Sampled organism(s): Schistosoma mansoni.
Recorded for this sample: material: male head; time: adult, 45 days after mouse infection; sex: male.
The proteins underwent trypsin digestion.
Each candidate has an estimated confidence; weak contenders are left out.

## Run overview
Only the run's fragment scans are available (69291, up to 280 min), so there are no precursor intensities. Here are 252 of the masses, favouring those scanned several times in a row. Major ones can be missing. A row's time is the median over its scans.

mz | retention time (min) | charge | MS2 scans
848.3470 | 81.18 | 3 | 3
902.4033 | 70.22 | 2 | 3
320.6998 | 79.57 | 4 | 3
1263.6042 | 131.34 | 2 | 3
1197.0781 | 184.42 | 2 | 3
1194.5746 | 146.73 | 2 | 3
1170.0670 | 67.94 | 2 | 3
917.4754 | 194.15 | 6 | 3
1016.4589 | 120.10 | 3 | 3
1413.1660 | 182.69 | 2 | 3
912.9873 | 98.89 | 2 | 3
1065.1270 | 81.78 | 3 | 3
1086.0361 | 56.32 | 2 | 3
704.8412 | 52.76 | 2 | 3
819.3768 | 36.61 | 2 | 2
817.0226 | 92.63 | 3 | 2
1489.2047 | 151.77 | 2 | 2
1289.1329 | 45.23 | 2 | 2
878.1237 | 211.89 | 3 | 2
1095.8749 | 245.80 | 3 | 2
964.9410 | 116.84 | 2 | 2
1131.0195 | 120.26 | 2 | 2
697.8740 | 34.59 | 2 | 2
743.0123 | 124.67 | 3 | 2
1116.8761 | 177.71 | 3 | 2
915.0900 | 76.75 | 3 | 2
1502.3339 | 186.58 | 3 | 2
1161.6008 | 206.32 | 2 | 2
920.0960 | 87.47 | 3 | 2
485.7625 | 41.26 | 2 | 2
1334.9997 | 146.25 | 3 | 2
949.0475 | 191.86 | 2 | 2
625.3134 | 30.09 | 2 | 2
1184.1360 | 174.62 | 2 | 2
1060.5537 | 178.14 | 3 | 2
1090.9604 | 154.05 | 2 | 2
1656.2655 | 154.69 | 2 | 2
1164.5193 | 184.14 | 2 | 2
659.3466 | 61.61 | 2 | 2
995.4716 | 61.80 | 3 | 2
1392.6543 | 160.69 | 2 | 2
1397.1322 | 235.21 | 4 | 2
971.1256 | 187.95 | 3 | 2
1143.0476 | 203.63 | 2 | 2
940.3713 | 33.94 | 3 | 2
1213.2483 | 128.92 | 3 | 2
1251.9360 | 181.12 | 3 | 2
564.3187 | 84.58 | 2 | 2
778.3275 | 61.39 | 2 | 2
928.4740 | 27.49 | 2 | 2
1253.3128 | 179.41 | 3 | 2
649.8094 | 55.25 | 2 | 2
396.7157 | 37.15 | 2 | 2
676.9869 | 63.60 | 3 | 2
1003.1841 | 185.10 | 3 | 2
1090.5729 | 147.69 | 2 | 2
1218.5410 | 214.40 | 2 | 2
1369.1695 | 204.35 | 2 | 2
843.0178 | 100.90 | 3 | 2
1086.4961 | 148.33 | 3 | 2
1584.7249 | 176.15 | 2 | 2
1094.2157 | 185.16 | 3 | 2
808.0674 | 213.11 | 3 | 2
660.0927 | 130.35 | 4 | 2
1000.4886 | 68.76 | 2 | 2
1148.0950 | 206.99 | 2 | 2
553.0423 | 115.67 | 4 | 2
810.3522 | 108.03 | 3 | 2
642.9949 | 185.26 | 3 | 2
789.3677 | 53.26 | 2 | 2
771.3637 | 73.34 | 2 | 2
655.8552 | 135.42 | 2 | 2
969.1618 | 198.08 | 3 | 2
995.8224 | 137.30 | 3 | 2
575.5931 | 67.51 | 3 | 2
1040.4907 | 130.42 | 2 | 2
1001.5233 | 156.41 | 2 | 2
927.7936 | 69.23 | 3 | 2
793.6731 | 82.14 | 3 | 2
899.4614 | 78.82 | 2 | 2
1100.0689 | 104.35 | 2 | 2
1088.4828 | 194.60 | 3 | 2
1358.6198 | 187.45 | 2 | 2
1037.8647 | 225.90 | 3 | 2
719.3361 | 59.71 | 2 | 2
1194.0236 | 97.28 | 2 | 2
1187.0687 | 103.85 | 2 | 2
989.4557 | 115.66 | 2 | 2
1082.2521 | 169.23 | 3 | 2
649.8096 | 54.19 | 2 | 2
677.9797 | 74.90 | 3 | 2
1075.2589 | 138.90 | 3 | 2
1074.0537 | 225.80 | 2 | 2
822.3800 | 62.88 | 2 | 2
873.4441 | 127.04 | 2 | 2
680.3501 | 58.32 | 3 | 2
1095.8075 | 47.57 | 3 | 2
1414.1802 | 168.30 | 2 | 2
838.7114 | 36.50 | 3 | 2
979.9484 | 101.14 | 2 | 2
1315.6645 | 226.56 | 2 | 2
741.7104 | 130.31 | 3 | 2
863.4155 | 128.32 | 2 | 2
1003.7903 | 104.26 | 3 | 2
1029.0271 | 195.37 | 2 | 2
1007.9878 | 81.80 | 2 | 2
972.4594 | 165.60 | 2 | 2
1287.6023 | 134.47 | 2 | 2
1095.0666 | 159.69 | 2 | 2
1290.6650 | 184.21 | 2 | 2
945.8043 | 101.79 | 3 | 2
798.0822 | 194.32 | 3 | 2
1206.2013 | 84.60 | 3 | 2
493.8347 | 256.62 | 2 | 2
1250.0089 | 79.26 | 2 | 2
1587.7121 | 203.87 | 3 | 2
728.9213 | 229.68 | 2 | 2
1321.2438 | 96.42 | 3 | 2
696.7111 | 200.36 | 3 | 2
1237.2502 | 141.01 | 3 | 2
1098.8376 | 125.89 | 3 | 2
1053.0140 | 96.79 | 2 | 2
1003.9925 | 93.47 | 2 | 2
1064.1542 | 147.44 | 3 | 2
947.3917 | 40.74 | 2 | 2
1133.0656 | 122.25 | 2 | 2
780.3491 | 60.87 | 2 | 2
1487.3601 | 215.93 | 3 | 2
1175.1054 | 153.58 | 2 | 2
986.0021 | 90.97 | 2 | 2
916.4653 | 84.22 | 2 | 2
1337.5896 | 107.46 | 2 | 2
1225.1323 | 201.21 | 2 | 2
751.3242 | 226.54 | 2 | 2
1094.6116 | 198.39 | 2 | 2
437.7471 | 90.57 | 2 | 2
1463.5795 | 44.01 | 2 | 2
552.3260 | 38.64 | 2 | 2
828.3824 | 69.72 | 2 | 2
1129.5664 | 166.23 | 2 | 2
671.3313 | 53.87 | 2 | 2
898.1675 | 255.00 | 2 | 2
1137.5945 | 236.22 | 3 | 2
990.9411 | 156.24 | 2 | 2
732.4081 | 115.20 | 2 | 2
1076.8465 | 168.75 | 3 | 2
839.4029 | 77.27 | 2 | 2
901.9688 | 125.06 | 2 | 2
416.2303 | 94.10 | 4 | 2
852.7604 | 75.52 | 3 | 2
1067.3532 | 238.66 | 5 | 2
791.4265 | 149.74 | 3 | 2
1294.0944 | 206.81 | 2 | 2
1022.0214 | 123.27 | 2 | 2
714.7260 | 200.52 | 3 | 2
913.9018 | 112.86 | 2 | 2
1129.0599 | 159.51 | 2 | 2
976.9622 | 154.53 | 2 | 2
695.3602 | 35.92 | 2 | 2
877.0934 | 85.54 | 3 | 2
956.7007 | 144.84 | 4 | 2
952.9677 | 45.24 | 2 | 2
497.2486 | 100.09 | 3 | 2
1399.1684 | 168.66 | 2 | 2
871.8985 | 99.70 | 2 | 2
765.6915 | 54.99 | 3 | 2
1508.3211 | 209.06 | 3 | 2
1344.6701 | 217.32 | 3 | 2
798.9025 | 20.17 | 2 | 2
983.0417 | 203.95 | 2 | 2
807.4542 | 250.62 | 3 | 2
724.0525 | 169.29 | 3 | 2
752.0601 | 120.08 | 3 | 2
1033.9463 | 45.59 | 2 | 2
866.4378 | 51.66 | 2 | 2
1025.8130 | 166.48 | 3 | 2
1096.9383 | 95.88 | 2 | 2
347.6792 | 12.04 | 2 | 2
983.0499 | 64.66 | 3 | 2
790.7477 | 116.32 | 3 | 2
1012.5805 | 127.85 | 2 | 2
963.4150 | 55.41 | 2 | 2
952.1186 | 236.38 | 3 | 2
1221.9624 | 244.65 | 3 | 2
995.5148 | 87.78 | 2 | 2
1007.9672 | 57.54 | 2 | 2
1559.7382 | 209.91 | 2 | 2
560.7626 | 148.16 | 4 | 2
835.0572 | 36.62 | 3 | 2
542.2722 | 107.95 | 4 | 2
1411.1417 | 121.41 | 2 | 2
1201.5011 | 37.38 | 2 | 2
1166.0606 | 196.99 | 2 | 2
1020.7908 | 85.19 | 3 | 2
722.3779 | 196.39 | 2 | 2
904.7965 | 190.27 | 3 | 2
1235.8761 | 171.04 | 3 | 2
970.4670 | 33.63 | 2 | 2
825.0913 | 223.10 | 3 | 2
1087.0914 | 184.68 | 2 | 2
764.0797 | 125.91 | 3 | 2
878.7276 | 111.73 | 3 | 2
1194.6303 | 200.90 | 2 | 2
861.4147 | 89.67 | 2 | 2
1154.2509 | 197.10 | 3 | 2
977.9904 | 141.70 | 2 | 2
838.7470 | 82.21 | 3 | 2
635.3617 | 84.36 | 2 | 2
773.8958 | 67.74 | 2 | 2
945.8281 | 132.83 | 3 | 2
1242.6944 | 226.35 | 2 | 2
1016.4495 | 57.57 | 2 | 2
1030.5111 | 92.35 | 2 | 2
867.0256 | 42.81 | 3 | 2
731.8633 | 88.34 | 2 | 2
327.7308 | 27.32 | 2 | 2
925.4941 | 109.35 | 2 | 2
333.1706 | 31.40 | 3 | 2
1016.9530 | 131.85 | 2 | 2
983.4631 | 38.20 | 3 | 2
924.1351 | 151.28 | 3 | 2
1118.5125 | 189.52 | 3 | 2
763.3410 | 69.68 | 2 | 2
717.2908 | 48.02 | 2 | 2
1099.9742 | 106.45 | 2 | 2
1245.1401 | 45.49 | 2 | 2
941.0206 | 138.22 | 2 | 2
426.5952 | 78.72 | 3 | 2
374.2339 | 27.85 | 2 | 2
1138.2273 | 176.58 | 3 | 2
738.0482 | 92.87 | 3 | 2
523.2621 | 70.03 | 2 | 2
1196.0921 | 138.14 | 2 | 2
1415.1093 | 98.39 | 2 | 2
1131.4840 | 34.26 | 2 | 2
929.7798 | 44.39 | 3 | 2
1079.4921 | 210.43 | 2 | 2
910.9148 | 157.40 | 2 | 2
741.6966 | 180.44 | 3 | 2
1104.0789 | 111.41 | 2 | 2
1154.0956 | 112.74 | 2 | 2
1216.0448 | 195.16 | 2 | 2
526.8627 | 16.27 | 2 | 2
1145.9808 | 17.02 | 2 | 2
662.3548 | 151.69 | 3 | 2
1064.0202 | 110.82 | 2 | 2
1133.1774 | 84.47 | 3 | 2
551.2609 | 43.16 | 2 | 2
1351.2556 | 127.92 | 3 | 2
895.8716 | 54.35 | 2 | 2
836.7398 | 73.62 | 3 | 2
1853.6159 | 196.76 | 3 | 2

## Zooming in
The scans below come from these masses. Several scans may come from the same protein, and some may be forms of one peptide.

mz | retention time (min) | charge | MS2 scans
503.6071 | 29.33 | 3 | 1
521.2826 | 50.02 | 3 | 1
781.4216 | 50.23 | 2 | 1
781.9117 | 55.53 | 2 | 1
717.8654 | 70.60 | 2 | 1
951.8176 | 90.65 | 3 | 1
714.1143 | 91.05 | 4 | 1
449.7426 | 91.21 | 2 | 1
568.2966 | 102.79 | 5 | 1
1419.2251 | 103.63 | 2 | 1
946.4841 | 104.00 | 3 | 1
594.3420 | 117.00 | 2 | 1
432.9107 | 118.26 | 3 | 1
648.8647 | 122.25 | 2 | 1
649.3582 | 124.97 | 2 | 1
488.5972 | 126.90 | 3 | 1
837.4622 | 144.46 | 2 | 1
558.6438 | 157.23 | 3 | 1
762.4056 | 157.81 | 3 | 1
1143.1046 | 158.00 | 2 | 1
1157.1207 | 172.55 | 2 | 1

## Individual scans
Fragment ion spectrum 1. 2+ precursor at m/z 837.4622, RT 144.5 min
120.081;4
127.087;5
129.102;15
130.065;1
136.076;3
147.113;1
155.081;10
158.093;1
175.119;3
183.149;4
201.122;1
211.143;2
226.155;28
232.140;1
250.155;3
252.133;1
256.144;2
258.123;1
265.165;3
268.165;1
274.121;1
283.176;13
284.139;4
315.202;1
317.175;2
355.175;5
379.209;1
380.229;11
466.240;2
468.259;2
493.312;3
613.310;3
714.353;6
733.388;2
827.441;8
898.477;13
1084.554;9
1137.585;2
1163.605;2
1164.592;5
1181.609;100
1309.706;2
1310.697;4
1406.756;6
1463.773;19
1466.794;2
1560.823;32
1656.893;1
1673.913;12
Peak assignments:
ion	m/z
y(10)	1181.609
y(14)	1560.823
internal PK	226.155
y(13)	1463.773
internal GPK	283.176
y(8)	898.477
precursor	1673.913
internal PGPK	380.229
internal PG	155.081
y(9)	1084.554
y(7)	827.441
y(12)	1406.756
y(6)	714.353
internal PG-CO	127.087
internal PWA	355.175
y(10)-NH3	1164.592
immonium F	120.081
internal PW	284.139
a(2)	183.149
y(1)	175.119
y(5)	613.310
b(5)	493.312
b(3)-H2O	250.155
y(11)	1309.706
internal PW-CO	256.144
b(2)	211.143
y(10)-H2O	1163.605
y(4)	466.240
internal PWAL	468.259
y(1)-NH3	158.093
internal PGP	252.133
y(3)	379.209
internal WA	258.123
b(3)	268.165
y(2)	232.140
Call: IPGPKPWALTFSFGR
Assignment confidence: 99%

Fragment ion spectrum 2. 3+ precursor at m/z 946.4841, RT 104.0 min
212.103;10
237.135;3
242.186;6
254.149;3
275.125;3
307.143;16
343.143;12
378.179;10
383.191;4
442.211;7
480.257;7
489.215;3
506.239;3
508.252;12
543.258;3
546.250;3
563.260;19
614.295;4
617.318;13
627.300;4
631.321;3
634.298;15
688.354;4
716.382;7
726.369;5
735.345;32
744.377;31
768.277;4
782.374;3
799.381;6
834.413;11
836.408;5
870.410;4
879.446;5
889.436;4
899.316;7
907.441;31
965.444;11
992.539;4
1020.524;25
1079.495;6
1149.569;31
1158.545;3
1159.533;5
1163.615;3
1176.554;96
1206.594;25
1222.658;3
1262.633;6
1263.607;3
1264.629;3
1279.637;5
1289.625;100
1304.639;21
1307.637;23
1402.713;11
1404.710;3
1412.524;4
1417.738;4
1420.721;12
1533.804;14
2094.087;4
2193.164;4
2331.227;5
Peak assignments:
ion	m/z
b(12)-H2O	1289.625
y(11)	1176.554
y(7)	735.345
b(8)	907.441
b(10)	1149.569
b(7)	744.377
b(11)	1206.594
b(9)	1020.524
b(12)	1307.637
y(12)	1304.639
y(5)	563.260
y(2)	307.143
y(6)	634.298
b(14)	1533.804
b(13)	1420.721
internal PNM	343.143
b(5)	508.252
y(8)	834.413
b(13)-H2O	1402.713
internal PN	212.103
y(3)	378.179
a(5)	480.257
internal PNMV	442.211
a(7)	716.382
internal LK	242.186
y(10)	1079.495
b(7)-H2O	726.369
a(12)	1279.637
y(11)-NH3	1159.533
a(8)	879.446
y(13)	1417.738
internal PNMVTA	614.295
b(6)-H2O	627.300
y(19)	2094.087
b(8)-H2O	889.436
y(4)-NH3	489.215
internal PNMVT	543.258
y(11)-H2O	1158.545
y(4)	506.239
internal HH	275.125
internal HV	237.135
Call: ALADHHVYLEGTLLKPNMVTAGQAC(cam)K
Assignment confidence: 99%

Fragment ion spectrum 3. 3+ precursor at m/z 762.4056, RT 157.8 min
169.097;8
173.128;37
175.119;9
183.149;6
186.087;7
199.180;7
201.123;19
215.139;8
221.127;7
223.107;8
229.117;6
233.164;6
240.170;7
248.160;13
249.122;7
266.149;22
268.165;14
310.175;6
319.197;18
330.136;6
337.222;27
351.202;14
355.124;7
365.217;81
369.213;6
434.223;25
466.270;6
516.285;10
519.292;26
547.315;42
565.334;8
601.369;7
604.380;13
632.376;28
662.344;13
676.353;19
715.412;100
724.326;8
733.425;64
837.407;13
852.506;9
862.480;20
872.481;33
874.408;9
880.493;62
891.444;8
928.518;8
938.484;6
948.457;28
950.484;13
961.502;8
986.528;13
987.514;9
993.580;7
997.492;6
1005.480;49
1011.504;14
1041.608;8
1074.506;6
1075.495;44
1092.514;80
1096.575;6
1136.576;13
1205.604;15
Peak assignments:
ion	m/z
internal VPPA	365.217
y(11)	1092.514
y(10)	1005.480
y(11)-NH3	1075.495
y(5)	547.315
a(2)	173.128
y(9)	948.457
internal PPAVPG	519.292
y(4)	434.223
internal PPA	266.149
y(6)	676.353
b(2)	201.123
y(3)	319.197
y(12)	1205.604
internal PAV	268.165
y(2)	248.160
internal PGITF	516.285
y(8)-NH3	874.408
b(6)	565.334
y(8)	891.444
b(5)	466.270
internal PGIT	369.213
y(11)-H2O	1074.506
Call: TVPPAVPGITFLSGGQSELDATK
Assignment confidence: 95%

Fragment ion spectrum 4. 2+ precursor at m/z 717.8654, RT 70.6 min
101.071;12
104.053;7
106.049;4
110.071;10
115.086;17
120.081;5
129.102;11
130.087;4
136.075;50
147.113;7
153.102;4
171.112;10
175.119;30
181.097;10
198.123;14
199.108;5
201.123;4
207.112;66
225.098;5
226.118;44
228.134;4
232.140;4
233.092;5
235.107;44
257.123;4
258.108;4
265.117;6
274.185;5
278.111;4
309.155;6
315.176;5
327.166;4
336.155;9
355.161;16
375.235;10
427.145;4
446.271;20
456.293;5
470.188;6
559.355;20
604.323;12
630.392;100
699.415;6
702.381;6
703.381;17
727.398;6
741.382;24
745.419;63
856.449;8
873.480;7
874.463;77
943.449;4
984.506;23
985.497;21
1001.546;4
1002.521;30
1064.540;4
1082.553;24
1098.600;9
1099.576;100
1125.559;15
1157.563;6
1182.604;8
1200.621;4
Peak assignments:
ion	m/z
y(6)	630.392
y(10)	1099.576
y(8)	874.463
a(2)	207.112
y(7)	745.419
immonium Y	136.075
internal PQ	226.118
b(2)	235.107
y(1)	175.119
y(9)	1002.521
y(10)-NH3	1082.553
y(9)-H2O	984.506
y(9)-NH3	985.497
y(5)	559.355
y(4)	446.271
internal PQE	355.161
internal PQ-CO	198.123
immonium Q	101.071
y(3)	375.235
internal TP-CO	171.112
internal TP-H2O	181.097
b(3)	336.155
y(8)-H2O	856.449
y(11)-H2O	1182.604
internal TPQ-H2O	309.155
internal YT	265.117
internal PQEN(deam)	470.188
internal TP	199.108
y(2)	274.185
internal QE	258.108
y(11)	1200.621
internal TV	201.123
internal TPQ	327.166
Call: AYTPQEN(deam)ALATVR
Assignment confidence: 99%

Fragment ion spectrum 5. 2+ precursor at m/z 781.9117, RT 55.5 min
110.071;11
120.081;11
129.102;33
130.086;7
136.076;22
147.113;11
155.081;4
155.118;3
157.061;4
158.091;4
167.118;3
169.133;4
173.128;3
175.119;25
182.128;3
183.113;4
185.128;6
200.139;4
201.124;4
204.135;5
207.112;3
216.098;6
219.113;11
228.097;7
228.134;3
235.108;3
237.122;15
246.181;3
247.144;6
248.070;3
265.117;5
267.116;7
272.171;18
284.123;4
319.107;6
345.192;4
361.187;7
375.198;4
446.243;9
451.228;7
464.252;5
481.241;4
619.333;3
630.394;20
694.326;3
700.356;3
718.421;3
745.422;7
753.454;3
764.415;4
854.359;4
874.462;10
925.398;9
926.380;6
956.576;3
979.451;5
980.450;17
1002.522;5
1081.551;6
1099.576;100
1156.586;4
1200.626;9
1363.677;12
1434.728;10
Relative to scan 4, this peptide measures about 128.09 Da heavier. Recurring here: that scan's y(1), y(6), y(7), y(8), y(9), y(10) and y(11). Shifted by that mass: scan 4's b(3) to 464.252 (b(4) here).
Peak assignments:
ion	m/z
y(10)	1099.576
y(1)	175.119
immonium Y	136.076
y(6)	630.394
internal YT-CO	237.122
y(12)	1363.677
y(8)	874.462
y(13)	1434.728
y(11)	1200.626
b(4)-H2O	446.243
y(7)	745.422
internal AL	185.128
y(10)-H2O	1081.551
b(4)	464.252
y(9)	1002.522
internal YT	265.117
b(3)-H2O	345.192
b(2)	200.139
internal TV	201.124
b(2)-NH3	183.113
y(1)-NH3	158.091
b(2)-H2O	182.128
internal AY-CO	207.112
internal AY	235.108
internal TV-CO	173.128
Call: KAYTPQEN(deam)ALATVR
Assignment confidence: 99%

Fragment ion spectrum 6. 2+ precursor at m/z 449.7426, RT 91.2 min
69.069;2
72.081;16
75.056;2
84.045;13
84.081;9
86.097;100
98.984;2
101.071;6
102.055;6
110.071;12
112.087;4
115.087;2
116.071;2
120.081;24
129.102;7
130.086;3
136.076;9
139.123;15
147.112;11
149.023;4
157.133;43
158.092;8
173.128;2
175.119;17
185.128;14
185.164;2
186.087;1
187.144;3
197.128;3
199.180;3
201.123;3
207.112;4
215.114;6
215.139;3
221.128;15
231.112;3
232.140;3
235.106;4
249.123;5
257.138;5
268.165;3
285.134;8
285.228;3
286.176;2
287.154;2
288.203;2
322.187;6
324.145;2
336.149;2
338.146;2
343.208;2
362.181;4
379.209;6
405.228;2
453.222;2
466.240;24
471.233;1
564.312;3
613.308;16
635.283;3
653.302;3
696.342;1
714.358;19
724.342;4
Compared with scan 1, this peptide measures about 775.44 Da lighter. The peaks in common include that scan's y(1), y(2), y(3), y(4), y(5) and y(6).
Peak assignments:
ion	m/z
immonium L/I	86.097
a(2)	157.133
y(4)	466.240
immonium F	120.081
y(6)	714.358
y(1)	175.119
y(5)	613.308
internal TF-CO	221.128
b(2)	185.128
y(1)-NH3	158.092
y(2)-NH3	215.114
y(3)	379.209
internal TF	249.123
internal FS-CO	207.112
immonium R-NH3	112.087
internal FS	235.106
y(3)-NH3	362.181
y(2)	232.140
internal LT-H2O	197.128
internal TF-H2O	231.112
b(3)-H2O	268.165
internal LT	215.139
internal LT-CO	187.144
b(3)	286.176
y(6)-H2O	696.342
Call: ALTFSFGR
Assignment confidence: 99%

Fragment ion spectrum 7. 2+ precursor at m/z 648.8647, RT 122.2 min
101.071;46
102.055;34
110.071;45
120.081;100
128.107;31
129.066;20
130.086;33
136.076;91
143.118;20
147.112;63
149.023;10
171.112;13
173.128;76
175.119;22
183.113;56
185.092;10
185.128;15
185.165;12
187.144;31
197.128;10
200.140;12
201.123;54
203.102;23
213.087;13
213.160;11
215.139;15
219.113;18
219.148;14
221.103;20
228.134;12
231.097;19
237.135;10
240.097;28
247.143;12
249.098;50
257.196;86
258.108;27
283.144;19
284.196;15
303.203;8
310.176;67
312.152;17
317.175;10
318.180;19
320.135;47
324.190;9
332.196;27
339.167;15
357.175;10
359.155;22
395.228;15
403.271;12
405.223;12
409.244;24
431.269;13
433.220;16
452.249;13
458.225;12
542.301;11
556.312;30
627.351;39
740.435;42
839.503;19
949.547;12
Peak assignments:
ion	m/z
immonium F	120.081
immonium Y	136.076
a(2)	173.128
y(2)	310.176
y(1)	147.112
b(2)-H2O	183.113
b(2)	201.123
immonium Q	101.071
y(6)	740.435
y(5)	627.351
immonium E	102.055
y(1)-NH3	130.086
y(4)	556.312
internal EQ-H2O	240.097
internal EQ	258.108
internal LAF	332.196
y(3)	409.244
internal TE-CO	203.102
internal TEQ	359.155
internal AFV	318.180
internal TE	231.097
y(7)	839.503
internal AF	219.113
b(3)-H2O	312.152
internal LA	185.128
internal EQV-H2O	339.167
internal VLA	284.196
internal FV-CO	219.148
internal VLAF	431.269
internal TE-H2O	213.087
internal FV	247.143
internal QV-CO	200.140
internal QV	228.134
internal VL-CO	185.165
b(4)	458.225
internal VL	213.160
internal EQV	357.175
Call: VTEQVLAFVYK
Assignment confidence: 99%

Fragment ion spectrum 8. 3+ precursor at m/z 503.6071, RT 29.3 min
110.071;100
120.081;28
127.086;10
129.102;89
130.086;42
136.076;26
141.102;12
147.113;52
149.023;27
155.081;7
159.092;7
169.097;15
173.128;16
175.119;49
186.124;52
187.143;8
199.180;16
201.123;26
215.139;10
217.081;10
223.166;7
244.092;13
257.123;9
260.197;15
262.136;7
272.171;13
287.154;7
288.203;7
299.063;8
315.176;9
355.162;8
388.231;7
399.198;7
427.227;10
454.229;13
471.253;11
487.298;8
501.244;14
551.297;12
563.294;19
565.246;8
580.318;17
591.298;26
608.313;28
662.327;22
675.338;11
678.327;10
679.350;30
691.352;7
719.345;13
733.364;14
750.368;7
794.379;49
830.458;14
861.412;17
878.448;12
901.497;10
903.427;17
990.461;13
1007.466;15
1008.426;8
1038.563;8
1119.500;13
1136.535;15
Peak assignments:
ion	m/z
immonium H	110.071
y(1)-H2O	129.102
y(1)	147.113
y(1)-NH3	130.086
b(6)	679.350
b(5)	608.313
b(6)-NH3	662.327
b(8)-NH3	861.412
a(5)	580.318
y(2)	260.197
b(10)	1136.535
b(7)-NH3	733.364
y(7)	830.458
b(9)-NH3	990.461
b(10)-NH3	1119.500
b(4)-NH3	454.229
b(8)	878.448
b(4)	471.253
y(8)	901.497
y(9)	1038.563
y(3)++	187.143
b(3)-NH3	355.162
Call: KENVHAAQEELLK
Assignment confidence: 99%

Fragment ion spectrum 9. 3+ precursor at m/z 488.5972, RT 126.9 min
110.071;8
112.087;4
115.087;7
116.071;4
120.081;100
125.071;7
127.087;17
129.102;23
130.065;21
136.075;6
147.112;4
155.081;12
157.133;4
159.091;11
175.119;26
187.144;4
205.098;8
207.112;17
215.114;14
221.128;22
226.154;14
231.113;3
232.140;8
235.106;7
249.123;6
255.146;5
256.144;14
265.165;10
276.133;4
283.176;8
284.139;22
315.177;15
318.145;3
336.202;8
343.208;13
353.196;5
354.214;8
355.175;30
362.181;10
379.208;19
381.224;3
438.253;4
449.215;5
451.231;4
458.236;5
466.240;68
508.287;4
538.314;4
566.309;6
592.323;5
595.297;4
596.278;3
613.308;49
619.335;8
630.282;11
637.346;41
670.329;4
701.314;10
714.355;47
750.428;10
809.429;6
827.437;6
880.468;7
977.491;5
Compared with scan 1, the neutral mass is about 210.14 Da lighter. Recurring here: that scan's y(1), y(2), y(3), y(4), y(5), y(6) and y(7). Moved by the same mass: scan 1's b(5) to 283.176 (b(3) here).
Peak assignments:
ion	m/z
immonium F	120.081
y(4)	466.240
y(5)	613.308
y(6)	714.355
b(6)	637.346
internal PWA	355.175
y(1)	175.119
internal PW	284.139
internal TF-CO	221.128
y(3)	379.208
a(2)	127.087
internal FS-CO	207.112
internal PK	226.154
internal PW-CO	256.144
y(2)-NH3	215.114
b(2)	155.081
immonium W	159.091
y(3)-NH3	362.181
b(3)-H2O	265.165
b(7)	750.428
b(3)	283.176
y(2)	232.140
internal FG	205.098
b(6)-H2O	619.335
y(8)-H2O	880.468
internal FS	235.106
b(5)	566.309
y(7)	827.437
y(7)-H2O	809.429
internal TF	249.123
y(4)-NH3	449.215
a(5)	538.314
y(5)-H2O	595.297
immonium R-NH3	112.087
y(5)-NH3	596.278
internal TF-H2O	231.113
Call: GPKPWALTFSFGR
Assignment confidence: 99%

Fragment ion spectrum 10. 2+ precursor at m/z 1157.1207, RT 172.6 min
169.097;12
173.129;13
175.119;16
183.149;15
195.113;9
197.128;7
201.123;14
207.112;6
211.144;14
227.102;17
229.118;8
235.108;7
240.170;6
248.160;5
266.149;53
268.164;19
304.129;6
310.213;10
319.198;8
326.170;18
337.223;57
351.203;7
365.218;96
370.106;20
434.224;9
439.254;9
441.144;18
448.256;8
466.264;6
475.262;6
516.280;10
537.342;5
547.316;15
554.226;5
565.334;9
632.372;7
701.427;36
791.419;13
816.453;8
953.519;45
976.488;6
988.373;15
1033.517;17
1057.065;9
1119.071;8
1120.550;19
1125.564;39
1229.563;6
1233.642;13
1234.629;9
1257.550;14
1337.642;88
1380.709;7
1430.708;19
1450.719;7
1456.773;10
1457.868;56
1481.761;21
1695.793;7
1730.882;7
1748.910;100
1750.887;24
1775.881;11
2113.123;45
Peak assignments:
ion	m/z
y(12)	1337.642
y(8)	953.519
y(10)	1125.564
y(6)	701.427
internal VEP	326.170
y(1)	175.119
y(16)	1775.881
b(3)	310.213
internal PIVE	439.254
y(7)	816.453
y(13)	1450.719
b(2)	197.128
y(4)	475.262
Call: VPIVEPEVLPDGDHDLLTAQR
Assignment confidence: 90%

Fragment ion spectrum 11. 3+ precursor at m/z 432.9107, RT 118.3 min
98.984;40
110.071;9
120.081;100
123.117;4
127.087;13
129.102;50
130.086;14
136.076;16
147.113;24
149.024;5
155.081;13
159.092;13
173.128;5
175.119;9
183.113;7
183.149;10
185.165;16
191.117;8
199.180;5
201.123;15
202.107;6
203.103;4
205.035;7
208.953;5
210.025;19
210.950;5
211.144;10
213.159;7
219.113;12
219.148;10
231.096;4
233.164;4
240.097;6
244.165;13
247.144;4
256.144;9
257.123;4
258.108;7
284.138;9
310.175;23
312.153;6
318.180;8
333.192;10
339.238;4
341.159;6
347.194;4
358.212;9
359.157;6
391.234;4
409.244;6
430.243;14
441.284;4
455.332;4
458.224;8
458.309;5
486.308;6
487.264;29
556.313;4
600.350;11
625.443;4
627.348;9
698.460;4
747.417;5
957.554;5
Same neutral mass as scan 7, in a different charge state, but 4 min earlier. Shared peaks include scan 7's b(2), b(4), y(1), y(2), y(3), y(4) and y(5).
Peak assignments:
ion	m/z
immonium F	120.081
y(1)-H2O	129.102
y(1)	147.113
y(2)	310.175
immonium Y	136.076
b(2)	201.123
y(1)-NH3	130.086
y(5)	627.348
b(4)	458.224
internal AFV	318.180
b(2)-H2O	183.113
y(3)	409.244
b(3)-H2O	312.153
internal TEQ	359.157
a(2)	173.128
y(4)	556.313
y(3)-H2O	391.234
Call: VTEQVLAFVYK
Assignment confidence: 99%
Probably co-isolated: LVKPLFLGPWK/3 at m/z 433.27, with b(2) 213.159, y(2) 333.192, y(3) 430.243, y(4) 487.264, y(5) 600.350, b(6) 698.460, y(6) 747.417, y(8) 957.554

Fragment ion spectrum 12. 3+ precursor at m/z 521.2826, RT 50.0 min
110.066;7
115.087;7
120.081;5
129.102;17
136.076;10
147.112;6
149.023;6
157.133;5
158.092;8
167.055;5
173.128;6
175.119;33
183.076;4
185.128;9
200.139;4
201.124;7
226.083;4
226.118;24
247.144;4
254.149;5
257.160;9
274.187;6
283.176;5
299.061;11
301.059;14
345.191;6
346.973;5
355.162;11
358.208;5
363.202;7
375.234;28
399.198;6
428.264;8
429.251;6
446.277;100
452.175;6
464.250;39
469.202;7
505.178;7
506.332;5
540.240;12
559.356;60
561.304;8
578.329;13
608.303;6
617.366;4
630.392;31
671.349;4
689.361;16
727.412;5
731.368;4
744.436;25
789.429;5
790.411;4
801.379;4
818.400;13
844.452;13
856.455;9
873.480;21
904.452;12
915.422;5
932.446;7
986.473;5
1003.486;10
Compared with scan 5, this peptide measures about 0.98 Da lighter. The peaks in common include that scan's b(2), b(4), y(1) and y(6). Moved by the same mass: that scan's y(7) to 744.436, y(8) to 873.480.
Peak assignments:
ion	m/z
y(4)	446.277
y(5)	559.356
b(4)	464.250
y(1)	175.119
y(6)	630.392
y(3)	375.234
y(7)	744.436
internal PQ	226.118
y(8)	873.480
b(6)	689.361
b(7)	818.400
internal PQENA	540.240
a(8)	904.452
internal PQE	355.162
immonium Y	136.076
b(9)	1003.486
y(8)-NH3	856.455
y(2)-NH3	257.160
internal AL	185.128
y(1)-NH3	158.092
b(5)	561.304
y(4)-H2O	428.264
internal PQEN	469.202
b(3)	363.202
b(8)	932.446
internal TV	201.124
y(2)	274.187
internal TV-CO	173.128
y(3)-NH3	358.208
internal AL-CO	157.133
b(8)-NH3	915.422
y(7)-NH3	727.412
b(7)-NH3	801.379
b(2)	200.139
a(7)	790.411
b(6)-H2O	671.349
Call: KAYTPQENALATVR
Assignment confidence: 99%

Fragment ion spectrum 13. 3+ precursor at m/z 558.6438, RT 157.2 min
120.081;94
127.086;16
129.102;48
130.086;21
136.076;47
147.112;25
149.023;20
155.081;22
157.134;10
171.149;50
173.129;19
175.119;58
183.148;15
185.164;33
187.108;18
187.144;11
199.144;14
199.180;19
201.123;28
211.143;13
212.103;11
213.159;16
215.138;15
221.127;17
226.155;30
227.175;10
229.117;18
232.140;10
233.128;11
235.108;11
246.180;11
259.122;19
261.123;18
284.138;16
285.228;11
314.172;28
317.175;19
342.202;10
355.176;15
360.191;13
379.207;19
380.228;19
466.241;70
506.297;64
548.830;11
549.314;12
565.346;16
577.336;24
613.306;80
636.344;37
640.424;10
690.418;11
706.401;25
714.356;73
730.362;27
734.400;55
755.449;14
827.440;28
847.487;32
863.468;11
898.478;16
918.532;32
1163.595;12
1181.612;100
Same neutral mass as scan 1, in a different charge state, but 13 min later. Shared peaks include that scan's y(2), y(3), y(4), y(5), y(6), y(7), y(8) and y(10).
Peak assignments:
ion	m/z
y(10)	1181.612
immonium F	120.081
y(5)	613.306
y(6)	714.356
y(4)	466.241
y(1)	175.119
b(8)	847.487
y(7)	827.440
y(3)	379.207
internal PGPK	380.228
y(8)	898.478
internal PWA	355.176
a(2)	183.148
b(2)	211.143
y(10)-H2O	1163.595
y(2)	232.140
Call: IPGPKPWALTFSFGR
Assignment confidence: 99%

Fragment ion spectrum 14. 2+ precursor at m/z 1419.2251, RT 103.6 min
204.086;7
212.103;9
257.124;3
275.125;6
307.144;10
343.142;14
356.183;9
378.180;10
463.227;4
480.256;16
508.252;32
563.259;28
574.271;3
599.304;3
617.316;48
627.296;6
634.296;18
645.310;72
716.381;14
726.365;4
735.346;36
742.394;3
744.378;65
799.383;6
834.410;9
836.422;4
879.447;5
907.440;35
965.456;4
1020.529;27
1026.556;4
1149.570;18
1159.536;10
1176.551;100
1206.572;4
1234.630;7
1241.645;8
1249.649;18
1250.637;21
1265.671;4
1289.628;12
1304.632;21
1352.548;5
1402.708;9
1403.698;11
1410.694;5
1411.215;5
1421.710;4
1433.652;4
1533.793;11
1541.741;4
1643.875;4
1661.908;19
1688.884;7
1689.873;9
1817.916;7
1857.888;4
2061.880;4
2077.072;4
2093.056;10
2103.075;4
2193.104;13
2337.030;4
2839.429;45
Same neutral mass as scan 2, at another charge and at about the same time. Recurring here: scan 2's y(2), y(3), y(5), y(6), y(7), y(8), y(11) and y(12).
Peak assignments:
ion	m/z
y(11)	1176.551
b(6)	645.310
b(7)	744.378
a(6)	617.316
y(7)	735.346
b(8)	907.440
b(5)	508.252
y(5)	563.259
b(9)	1020.529
y(12)	1304.632
b(15)	1661.908
b(10)	1149.570
y(6)	634.296
a(5)	480.256
a(7)	716.381
internal PNM	343.142
b(12)-H2O	1289.628
b(14)	1533.793
y(3)	378.180
y(2)	307.144
y(11)-NH3	1159.536
y(8)	834.410
b(13)-H2O	1402.708
internal PN	212.103
y(16) iso1	1689.873
y(17)	1817.916
y(16)	1688.884
b(6)-H2O	627.296
internal HH	275.125
a(8)	879.447
precursor-NH3++	1410.694
b(11)	1206.572
b(7)-H2O	726.365
y(9)	965.456
b(15)-H2O	1643.875
y(19)-NH3	2077.072
y(16)-NH3++	836.422
b(19)	2103.075
internal AGQ	257.124
Call: ALADHHVYLEGTLLKPNMVTAGQAC(cam)K
Assignment confidence: 99%

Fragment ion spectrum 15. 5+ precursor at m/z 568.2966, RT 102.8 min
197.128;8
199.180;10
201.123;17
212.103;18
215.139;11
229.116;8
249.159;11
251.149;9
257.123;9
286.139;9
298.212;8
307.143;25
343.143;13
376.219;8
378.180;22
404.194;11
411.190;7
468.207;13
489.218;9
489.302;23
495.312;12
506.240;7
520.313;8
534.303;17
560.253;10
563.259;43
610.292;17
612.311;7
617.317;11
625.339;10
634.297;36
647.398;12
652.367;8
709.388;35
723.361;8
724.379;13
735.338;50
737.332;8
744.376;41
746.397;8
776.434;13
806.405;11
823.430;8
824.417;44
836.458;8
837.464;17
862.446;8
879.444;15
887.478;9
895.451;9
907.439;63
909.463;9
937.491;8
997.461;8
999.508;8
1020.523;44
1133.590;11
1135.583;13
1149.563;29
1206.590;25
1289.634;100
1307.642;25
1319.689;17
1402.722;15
Same neutral mass as scan 14, at another charge. Shared peaks include scan 14's b(9), b(10), b(11), y(2), y(3), y(5), y(6) and y(7).
Peak assignments:
ion	m/z
b(12)-H2O	1289.634
b(8)	907.439
y(7)	735.338
b(9)	1020.523
y(5)	563.259
b(7)	744.376
y(6)	634.297
b(10)	1149.563
y(2)	307.143
b(11)	1206.590
b(12)	1307.642
y(3)	378.180
internal PN	212.103
internal VT	201.123
b(13)-H2O	1402.722
a(8)	879.444
internal PNM	343.143
internal TL	215.139
y(4)-NH3	489.218
y(17)++	909.463
internal AGQ	257.123
internal VYL	376.219
internal TL-H2O	197.128
y(4)	506.240
Call: ALADHHVYLEGTLLKPNMVTAGQAC(cam)K
Assignment confidence: 90%

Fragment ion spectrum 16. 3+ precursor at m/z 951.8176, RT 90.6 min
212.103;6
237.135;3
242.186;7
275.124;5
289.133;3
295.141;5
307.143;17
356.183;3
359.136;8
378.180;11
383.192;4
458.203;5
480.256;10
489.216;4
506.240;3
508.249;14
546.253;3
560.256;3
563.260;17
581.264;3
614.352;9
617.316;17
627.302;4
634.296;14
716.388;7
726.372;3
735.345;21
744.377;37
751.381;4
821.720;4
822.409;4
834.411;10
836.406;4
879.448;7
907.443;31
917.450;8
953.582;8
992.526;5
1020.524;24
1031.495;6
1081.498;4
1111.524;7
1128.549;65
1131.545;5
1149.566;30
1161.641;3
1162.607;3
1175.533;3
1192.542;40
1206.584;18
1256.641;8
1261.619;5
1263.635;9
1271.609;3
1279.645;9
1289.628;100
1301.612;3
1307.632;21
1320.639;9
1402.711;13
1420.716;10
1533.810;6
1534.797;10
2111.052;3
Relative to scan 15, this peptide measures about 15.98 Da heavier. Shared peaks include that scan's b(11), b(12), y(2), y(3), y(4), y(5), y(6) and y(7).
Peak assignments:
ion	m/z
b(12)-H2O	1289.628
y(11)-CH4SO	1128.549
y(11)	1192.542
b(7)	744.377
b(8)	907.443
b(10)	1149.566
b(9)	1020.524
y(7)	735.345
b(12)	1307.632
b(11)	1206.584
y(5)	563.260
y(2)	307.143
b(5)	508.249
y(6)	634.296
b(13)-H2O	1402.711
y(3)	378.180
y(8)	834.411
b(13)	1420.716
a(5)	480.256
y(12)	1320.639
a(12)	1279.645
internal PNM(ox)	359.136
y(9)-CH4SO	917.450
y(12)-CH4SO	1256.641
internal LK	242.186
a(8)	879.448
internal PN	212.103
y(10)-CH4SO	1031.495
b(14)	1533.810
internal PNM(ox)V	458.203
a(9)	992.526
b(10)-H2O	1131.545
internal HH	275.124
b(6)-H2O	627.302
y(4)-NH3	489.216
y(2)-H2O	289.133
internal HV	237.135
y(4)	506.240
b(7)-H2O	726.372
Call: ALADHHVYLEGTLLKPNM(ox)VTAGQAC(cam)K
Assignment confidence: 99%

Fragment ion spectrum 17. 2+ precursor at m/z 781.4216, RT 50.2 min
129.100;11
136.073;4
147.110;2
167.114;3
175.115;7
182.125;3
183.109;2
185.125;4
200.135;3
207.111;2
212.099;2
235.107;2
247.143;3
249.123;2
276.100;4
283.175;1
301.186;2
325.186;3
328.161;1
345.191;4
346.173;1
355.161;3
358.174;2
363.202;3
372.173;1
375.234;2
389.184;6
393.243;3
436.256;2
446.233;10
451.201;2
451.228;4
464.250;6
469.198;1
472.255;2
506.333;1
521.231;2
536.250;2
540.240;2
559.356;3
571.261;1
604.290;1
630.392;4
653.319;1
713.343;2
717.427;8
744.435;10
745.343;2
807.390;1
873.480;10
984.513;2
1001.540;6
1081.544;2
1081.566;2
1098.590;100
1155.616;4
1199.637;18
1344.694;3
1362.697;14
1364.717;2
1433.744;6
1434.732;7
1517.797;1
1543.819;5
Same neutral mass as scan 12, in a different charge state and at about the same time. Shared peaks include that scan's b(3), b(4), y(3), y(5), y(6), y(7) and y(8).
Peak assignments:
ion	m/z
y(10)	1098.590
y(11)	1199.637
y(12)	1362.697
y(7)	744.435
y(8)	873.480
y(13)	1433.744
y(9)	1001.540
b(4)	464.250
b(3)-H2O	345.191
immonium Y	136.073
y(6)	630.392
b(3)	363.202
y(12)-H2O	1344.694
y(5)	559.356
internal PQE	355.161
y(10)-NH3	1081.566
internal AY	235.107
y(9)-NH3	984.513
internal PQENA	540.240
a(4)	436.256
y(3)	375.234
internal AY-CO	207.111
b(3)-NH3	346.173
Call: KAYTPQENALATVR
Assignment confidence: 99%

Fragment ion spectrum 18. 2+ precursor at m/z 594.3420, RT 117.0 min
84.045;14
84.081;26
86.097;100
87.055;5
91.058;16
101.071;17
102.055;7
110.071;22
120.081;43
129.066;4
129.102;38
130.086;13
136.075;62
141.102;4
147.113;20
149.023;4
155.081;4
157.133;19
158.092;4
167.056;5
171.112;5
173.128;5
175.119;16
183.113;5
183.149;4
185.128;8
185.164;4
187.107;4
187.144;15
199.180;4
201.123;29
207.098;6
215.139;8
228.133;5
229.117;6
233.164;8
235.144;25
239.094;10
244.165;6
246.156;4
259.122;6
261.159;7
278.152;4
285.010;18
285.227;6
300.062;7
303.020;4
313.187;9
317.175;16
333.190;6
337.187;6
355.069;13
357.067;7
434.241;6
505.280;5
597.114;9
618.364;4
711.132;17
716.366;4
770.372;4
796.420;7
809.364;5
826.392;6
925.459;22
Peak assignments:
ion	m/z
immonium L/I	86.097
y(1)-H2O	129.102
immonium K-NH3	84.081
y(1)	147.113
a(2)	157.133
immonium Q	101.071
immonium Q-NH3	84.045
y(1)-NH3	130.086
b(3)	313.187
b(2)	185.128
y(2)	333.190
y(3)	434.241
y(4)	505.280
y(5)	618.364
Call: ALQASVLATWK
Assignment confidence: 99%

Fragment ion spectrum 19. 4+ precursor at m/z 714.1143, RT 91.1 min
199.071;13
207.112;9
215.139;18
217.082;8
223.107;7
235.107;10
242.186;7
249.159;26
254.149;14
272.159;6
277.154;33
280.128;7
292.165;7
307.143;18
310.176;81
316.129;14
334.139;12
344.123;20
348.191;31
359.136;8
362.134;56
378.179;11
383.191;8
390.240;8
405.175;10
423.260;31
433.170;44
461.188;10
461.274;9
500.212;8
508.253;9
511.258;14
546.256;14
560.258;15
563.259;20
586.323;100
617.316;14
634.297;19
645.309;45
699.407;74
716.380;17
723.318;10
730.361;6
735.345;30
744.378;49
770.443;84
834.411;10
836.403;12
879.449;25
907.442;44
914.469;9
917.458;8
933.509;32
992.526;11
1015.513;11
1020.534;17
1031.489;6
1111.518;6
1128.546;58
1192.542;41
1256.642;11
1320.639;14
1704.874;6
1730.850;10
The same neutral mass as scan 16, in a different charge state and at about the same time. The peaks in common include that scan's y(2), y(3), y(5), y(6), y(7), y(8), y(11) and y(12).
Peak assignments:
ion	m/z
y(11)-CH4SO	1128.546
b(7)	744.378
b(6)	645.309
b(8)	907.442
y(11)	1192.542
y(7)	735.345
a(8)	879.449
y(5)	563.259
y(6)	634.297
y(2)	307.143
a(7)	716.380
b(9)	1020.534
y(12)	1320.639
a(6)	617.316
internal GTL-H2O	254.149
y(12)-CH4SO	1256.642
a(9)	992.526
y(3)	378.179
internal ADHH	461.188
y(8)	834.411
b(5)	508.253
y(17)++	917.458
internal PNM(ox)	359.136
internal GTL	272.159
y(16)	1704.874
y(10)-CH4SO	1031.489
Call: ALADHHVYLEGTLLKPNM(ox)VTAGQAC(cam)K
Assignment confidence: 99%

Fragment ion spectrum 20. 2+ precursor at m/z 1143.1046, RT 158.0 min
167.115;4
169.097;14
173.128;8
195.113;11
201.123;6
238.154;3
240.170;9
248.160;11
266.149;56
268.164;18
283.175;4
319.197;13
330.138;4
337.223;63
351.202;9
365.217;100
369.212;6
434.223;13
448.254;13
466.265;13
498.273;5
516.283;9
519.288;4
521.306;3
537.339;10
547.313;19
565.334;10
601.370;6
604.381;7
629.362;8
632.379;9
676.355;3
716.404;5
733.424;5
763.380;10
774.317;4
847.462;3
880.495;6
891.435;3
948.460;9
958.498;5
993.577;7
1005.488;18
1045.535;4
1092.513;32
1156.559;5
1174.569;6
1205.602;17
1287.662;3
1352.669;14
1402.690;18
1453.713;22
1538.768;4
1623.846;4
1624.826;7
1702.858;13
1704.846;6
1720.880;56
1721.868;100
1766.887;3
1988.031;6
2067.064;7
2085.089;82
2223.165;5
The same neutral mass as scan 3, in a different charge state and at about the same time. Shared peaks include scan 3's y(4), y(5), y(6), y(8), y(9), y(10), y(11) and y(12).
Peak assignments:
ion	m/z
b(18)-NH3	1721.868
internal VPPA	365.217
y(21)	2085.089
internal PPA	266.149
y(17)	1720.880
y(11)	1092.513
y(14)	1453.713
y(5)	547.313
y(10)	1005.488
internal PAV	268.164
y(12)	1205.602
y(13)	1352.669
internal PA	169.097
y(17)-H2O	1702.858
b(5)-H2O	448.254
b(5)	466.265
y(4)	434.223
y(3)	319.197
internal PP	195.113
y(2)	248.160
b(6)	565.334
y(7)	763.380
a(6)	537.339
y(9)	948.460
internal PGITF	516.283
a(2)	173.128
internal PGITFL	629.362
y(21)-H2O	2067.064
internal PGIT	369.212
y(20)	1988.031
b(2)	201.123
internal PPAVPG	519.288
internal SGGQ	330.138
y(6)	676.355
y(8)	891.435
Call: TVPPAVPGITFLSGGQSELDATK
Assignment confidence: 98%

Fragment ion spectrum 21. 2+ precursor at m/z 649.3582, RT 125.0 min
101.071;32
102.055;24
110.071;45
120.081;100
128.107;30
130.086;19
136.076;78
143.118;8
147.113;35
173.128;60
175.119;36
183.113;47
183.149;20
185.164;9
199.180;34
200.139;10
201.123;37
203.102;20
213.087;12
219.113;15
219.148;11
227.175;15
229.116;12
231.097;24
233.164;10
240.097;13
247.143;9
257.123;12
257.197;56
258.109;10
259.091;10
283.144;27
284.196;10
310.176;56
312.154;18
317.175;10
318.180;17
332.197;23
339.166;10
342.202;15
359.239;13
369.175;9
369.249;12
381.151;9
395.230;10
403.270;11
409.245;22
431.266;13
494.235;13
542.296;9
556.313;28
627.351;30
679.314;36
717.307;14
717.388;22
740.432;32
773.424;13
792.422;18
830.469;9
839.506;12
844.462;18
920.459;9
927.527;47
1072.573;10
Peak assignments:
ion	m/z
immonium F	120.081
immonium Y	136.076
a(2)	173.128
y(2)	310.176
b(2)-H2O	183.113
b(2)	201.123
y(1)	147.113
y(6)	740.432
immonium Q	101.071
y(5)	627.351
y(4)	556.313
immonium E	102.055
internal LAF	332.197
y(3)	409.245
y(1)-NH3	130.086
b(3)-H2O	312.154
internal AFV	318.180
internal VLAF	431.266
y(7)	839.506
internal VLA	284.196
Call: VTEQVLAFVYK selected as M+1
Assignment confidence: 50%
Other possibilities: VTEQ(deam)VLAFVYK, 40%
The extra dalton could be deamidation or an isotope peak.

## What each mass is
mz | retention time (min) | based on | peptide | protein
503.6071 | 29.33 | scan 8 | KENVHAAQEELLK | Fructose-bisphosphate aldolase (P53442)
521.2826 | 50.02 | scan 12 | KAYTPQENALATVR | Fructose-bisphosphate aldolase (P53442)
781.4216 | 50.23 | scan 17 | KAYTPQENALATVR | Fructose-bisphosphate aldolase (P53442)
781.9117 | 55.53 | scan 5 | KAYTPQEN(deam)ALATVR | Fructose-bisphosphate aldolase (P53442)
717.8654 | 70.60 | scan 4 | AYTPQEN(deam)ALATVR | Fructose-bisphosphate aldolase (P53442)
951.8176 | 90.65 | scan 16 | ALADHHVYLEGTLLKPNM(ox)VTAGQAC(cam)K | Fructose-bisphosphate aldolase (P53442)
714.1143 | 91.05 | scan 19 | ALADHHVYLEGTLLKPNM(ox)VTAGQAC(cam)K | Fructose-bisphosphate aldolase (P53442)
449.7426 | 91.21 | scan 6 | ALTFSFGR | Fructose-bisphosphate aldolase (P53442)
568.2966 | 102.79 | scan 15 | ALADHHVYLEGTLLKPNMVTAGQAC(cam)K | Fructose-bisphosphate aldolase (P53442)
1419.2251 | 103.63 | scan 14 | ALADHHVYLEGTLLKPNMVTAGQAC(cam)K | Fructose-bisphosphate aldolase (P53442)
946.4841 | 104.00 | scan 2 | ALADHHVYLEGTLLKPNMVTAGQAC(cam)K | Fructose-bisphosphate aldolase (P53442)
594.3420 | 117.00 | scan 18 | ALQASVLATWK | Fructose-bisphosphate aldolase (P53442)
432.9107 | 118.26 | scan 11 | VTEQVLAFVYK | Fructose-bisphosphate aldolase (P53442)
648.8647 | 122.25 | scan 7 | VTEQVLAFVYK | Fructose-bisphosphate aldolase (P53442)
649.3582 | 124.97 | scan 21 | VTEQVLAFVYK selected as M+1 (uncertain) | Fructose-bisphosphate aldolase (P53442)
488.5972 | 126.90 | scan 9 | GPKPWALTFSFGR | Fructose-bisphosphate aldolase (P53442)
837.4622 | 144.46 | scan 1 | IPGPKPWALTFSFGR | Fructose-bisphosphate aldolase (P53442)
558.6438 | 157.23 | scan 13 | IPGPKPWALTFSFGR | Fructose-bisphosphate aldolase (P53442)
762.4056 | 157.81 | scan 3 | TVPPAVPGITFLSGGQSELDATK | Fructose-bisphosphate aldolase (P53442)
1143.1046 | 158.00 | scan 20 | TVPPAVPGITFLSGGQSELDATK | Fructose-bisphosphate aldolase (P53442)
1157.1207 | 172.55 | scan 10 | VPIVEPEVLPDGDHDLLTAQR | Fructose-bisphosphate aldolase (P53442)

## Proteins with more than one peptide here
- Scans 1, 2, 3, 4, 5, 6, 7, 8, 9, 10, 11, 12, 13, 14, 15, 16, 17, 18, 19, 20 and 21: 11 peptides of Fructose-bisphosphate aldolase (P53442). These scans cover residues 184-255, 260-282, 290-315 and 318-330 of its 363 residues.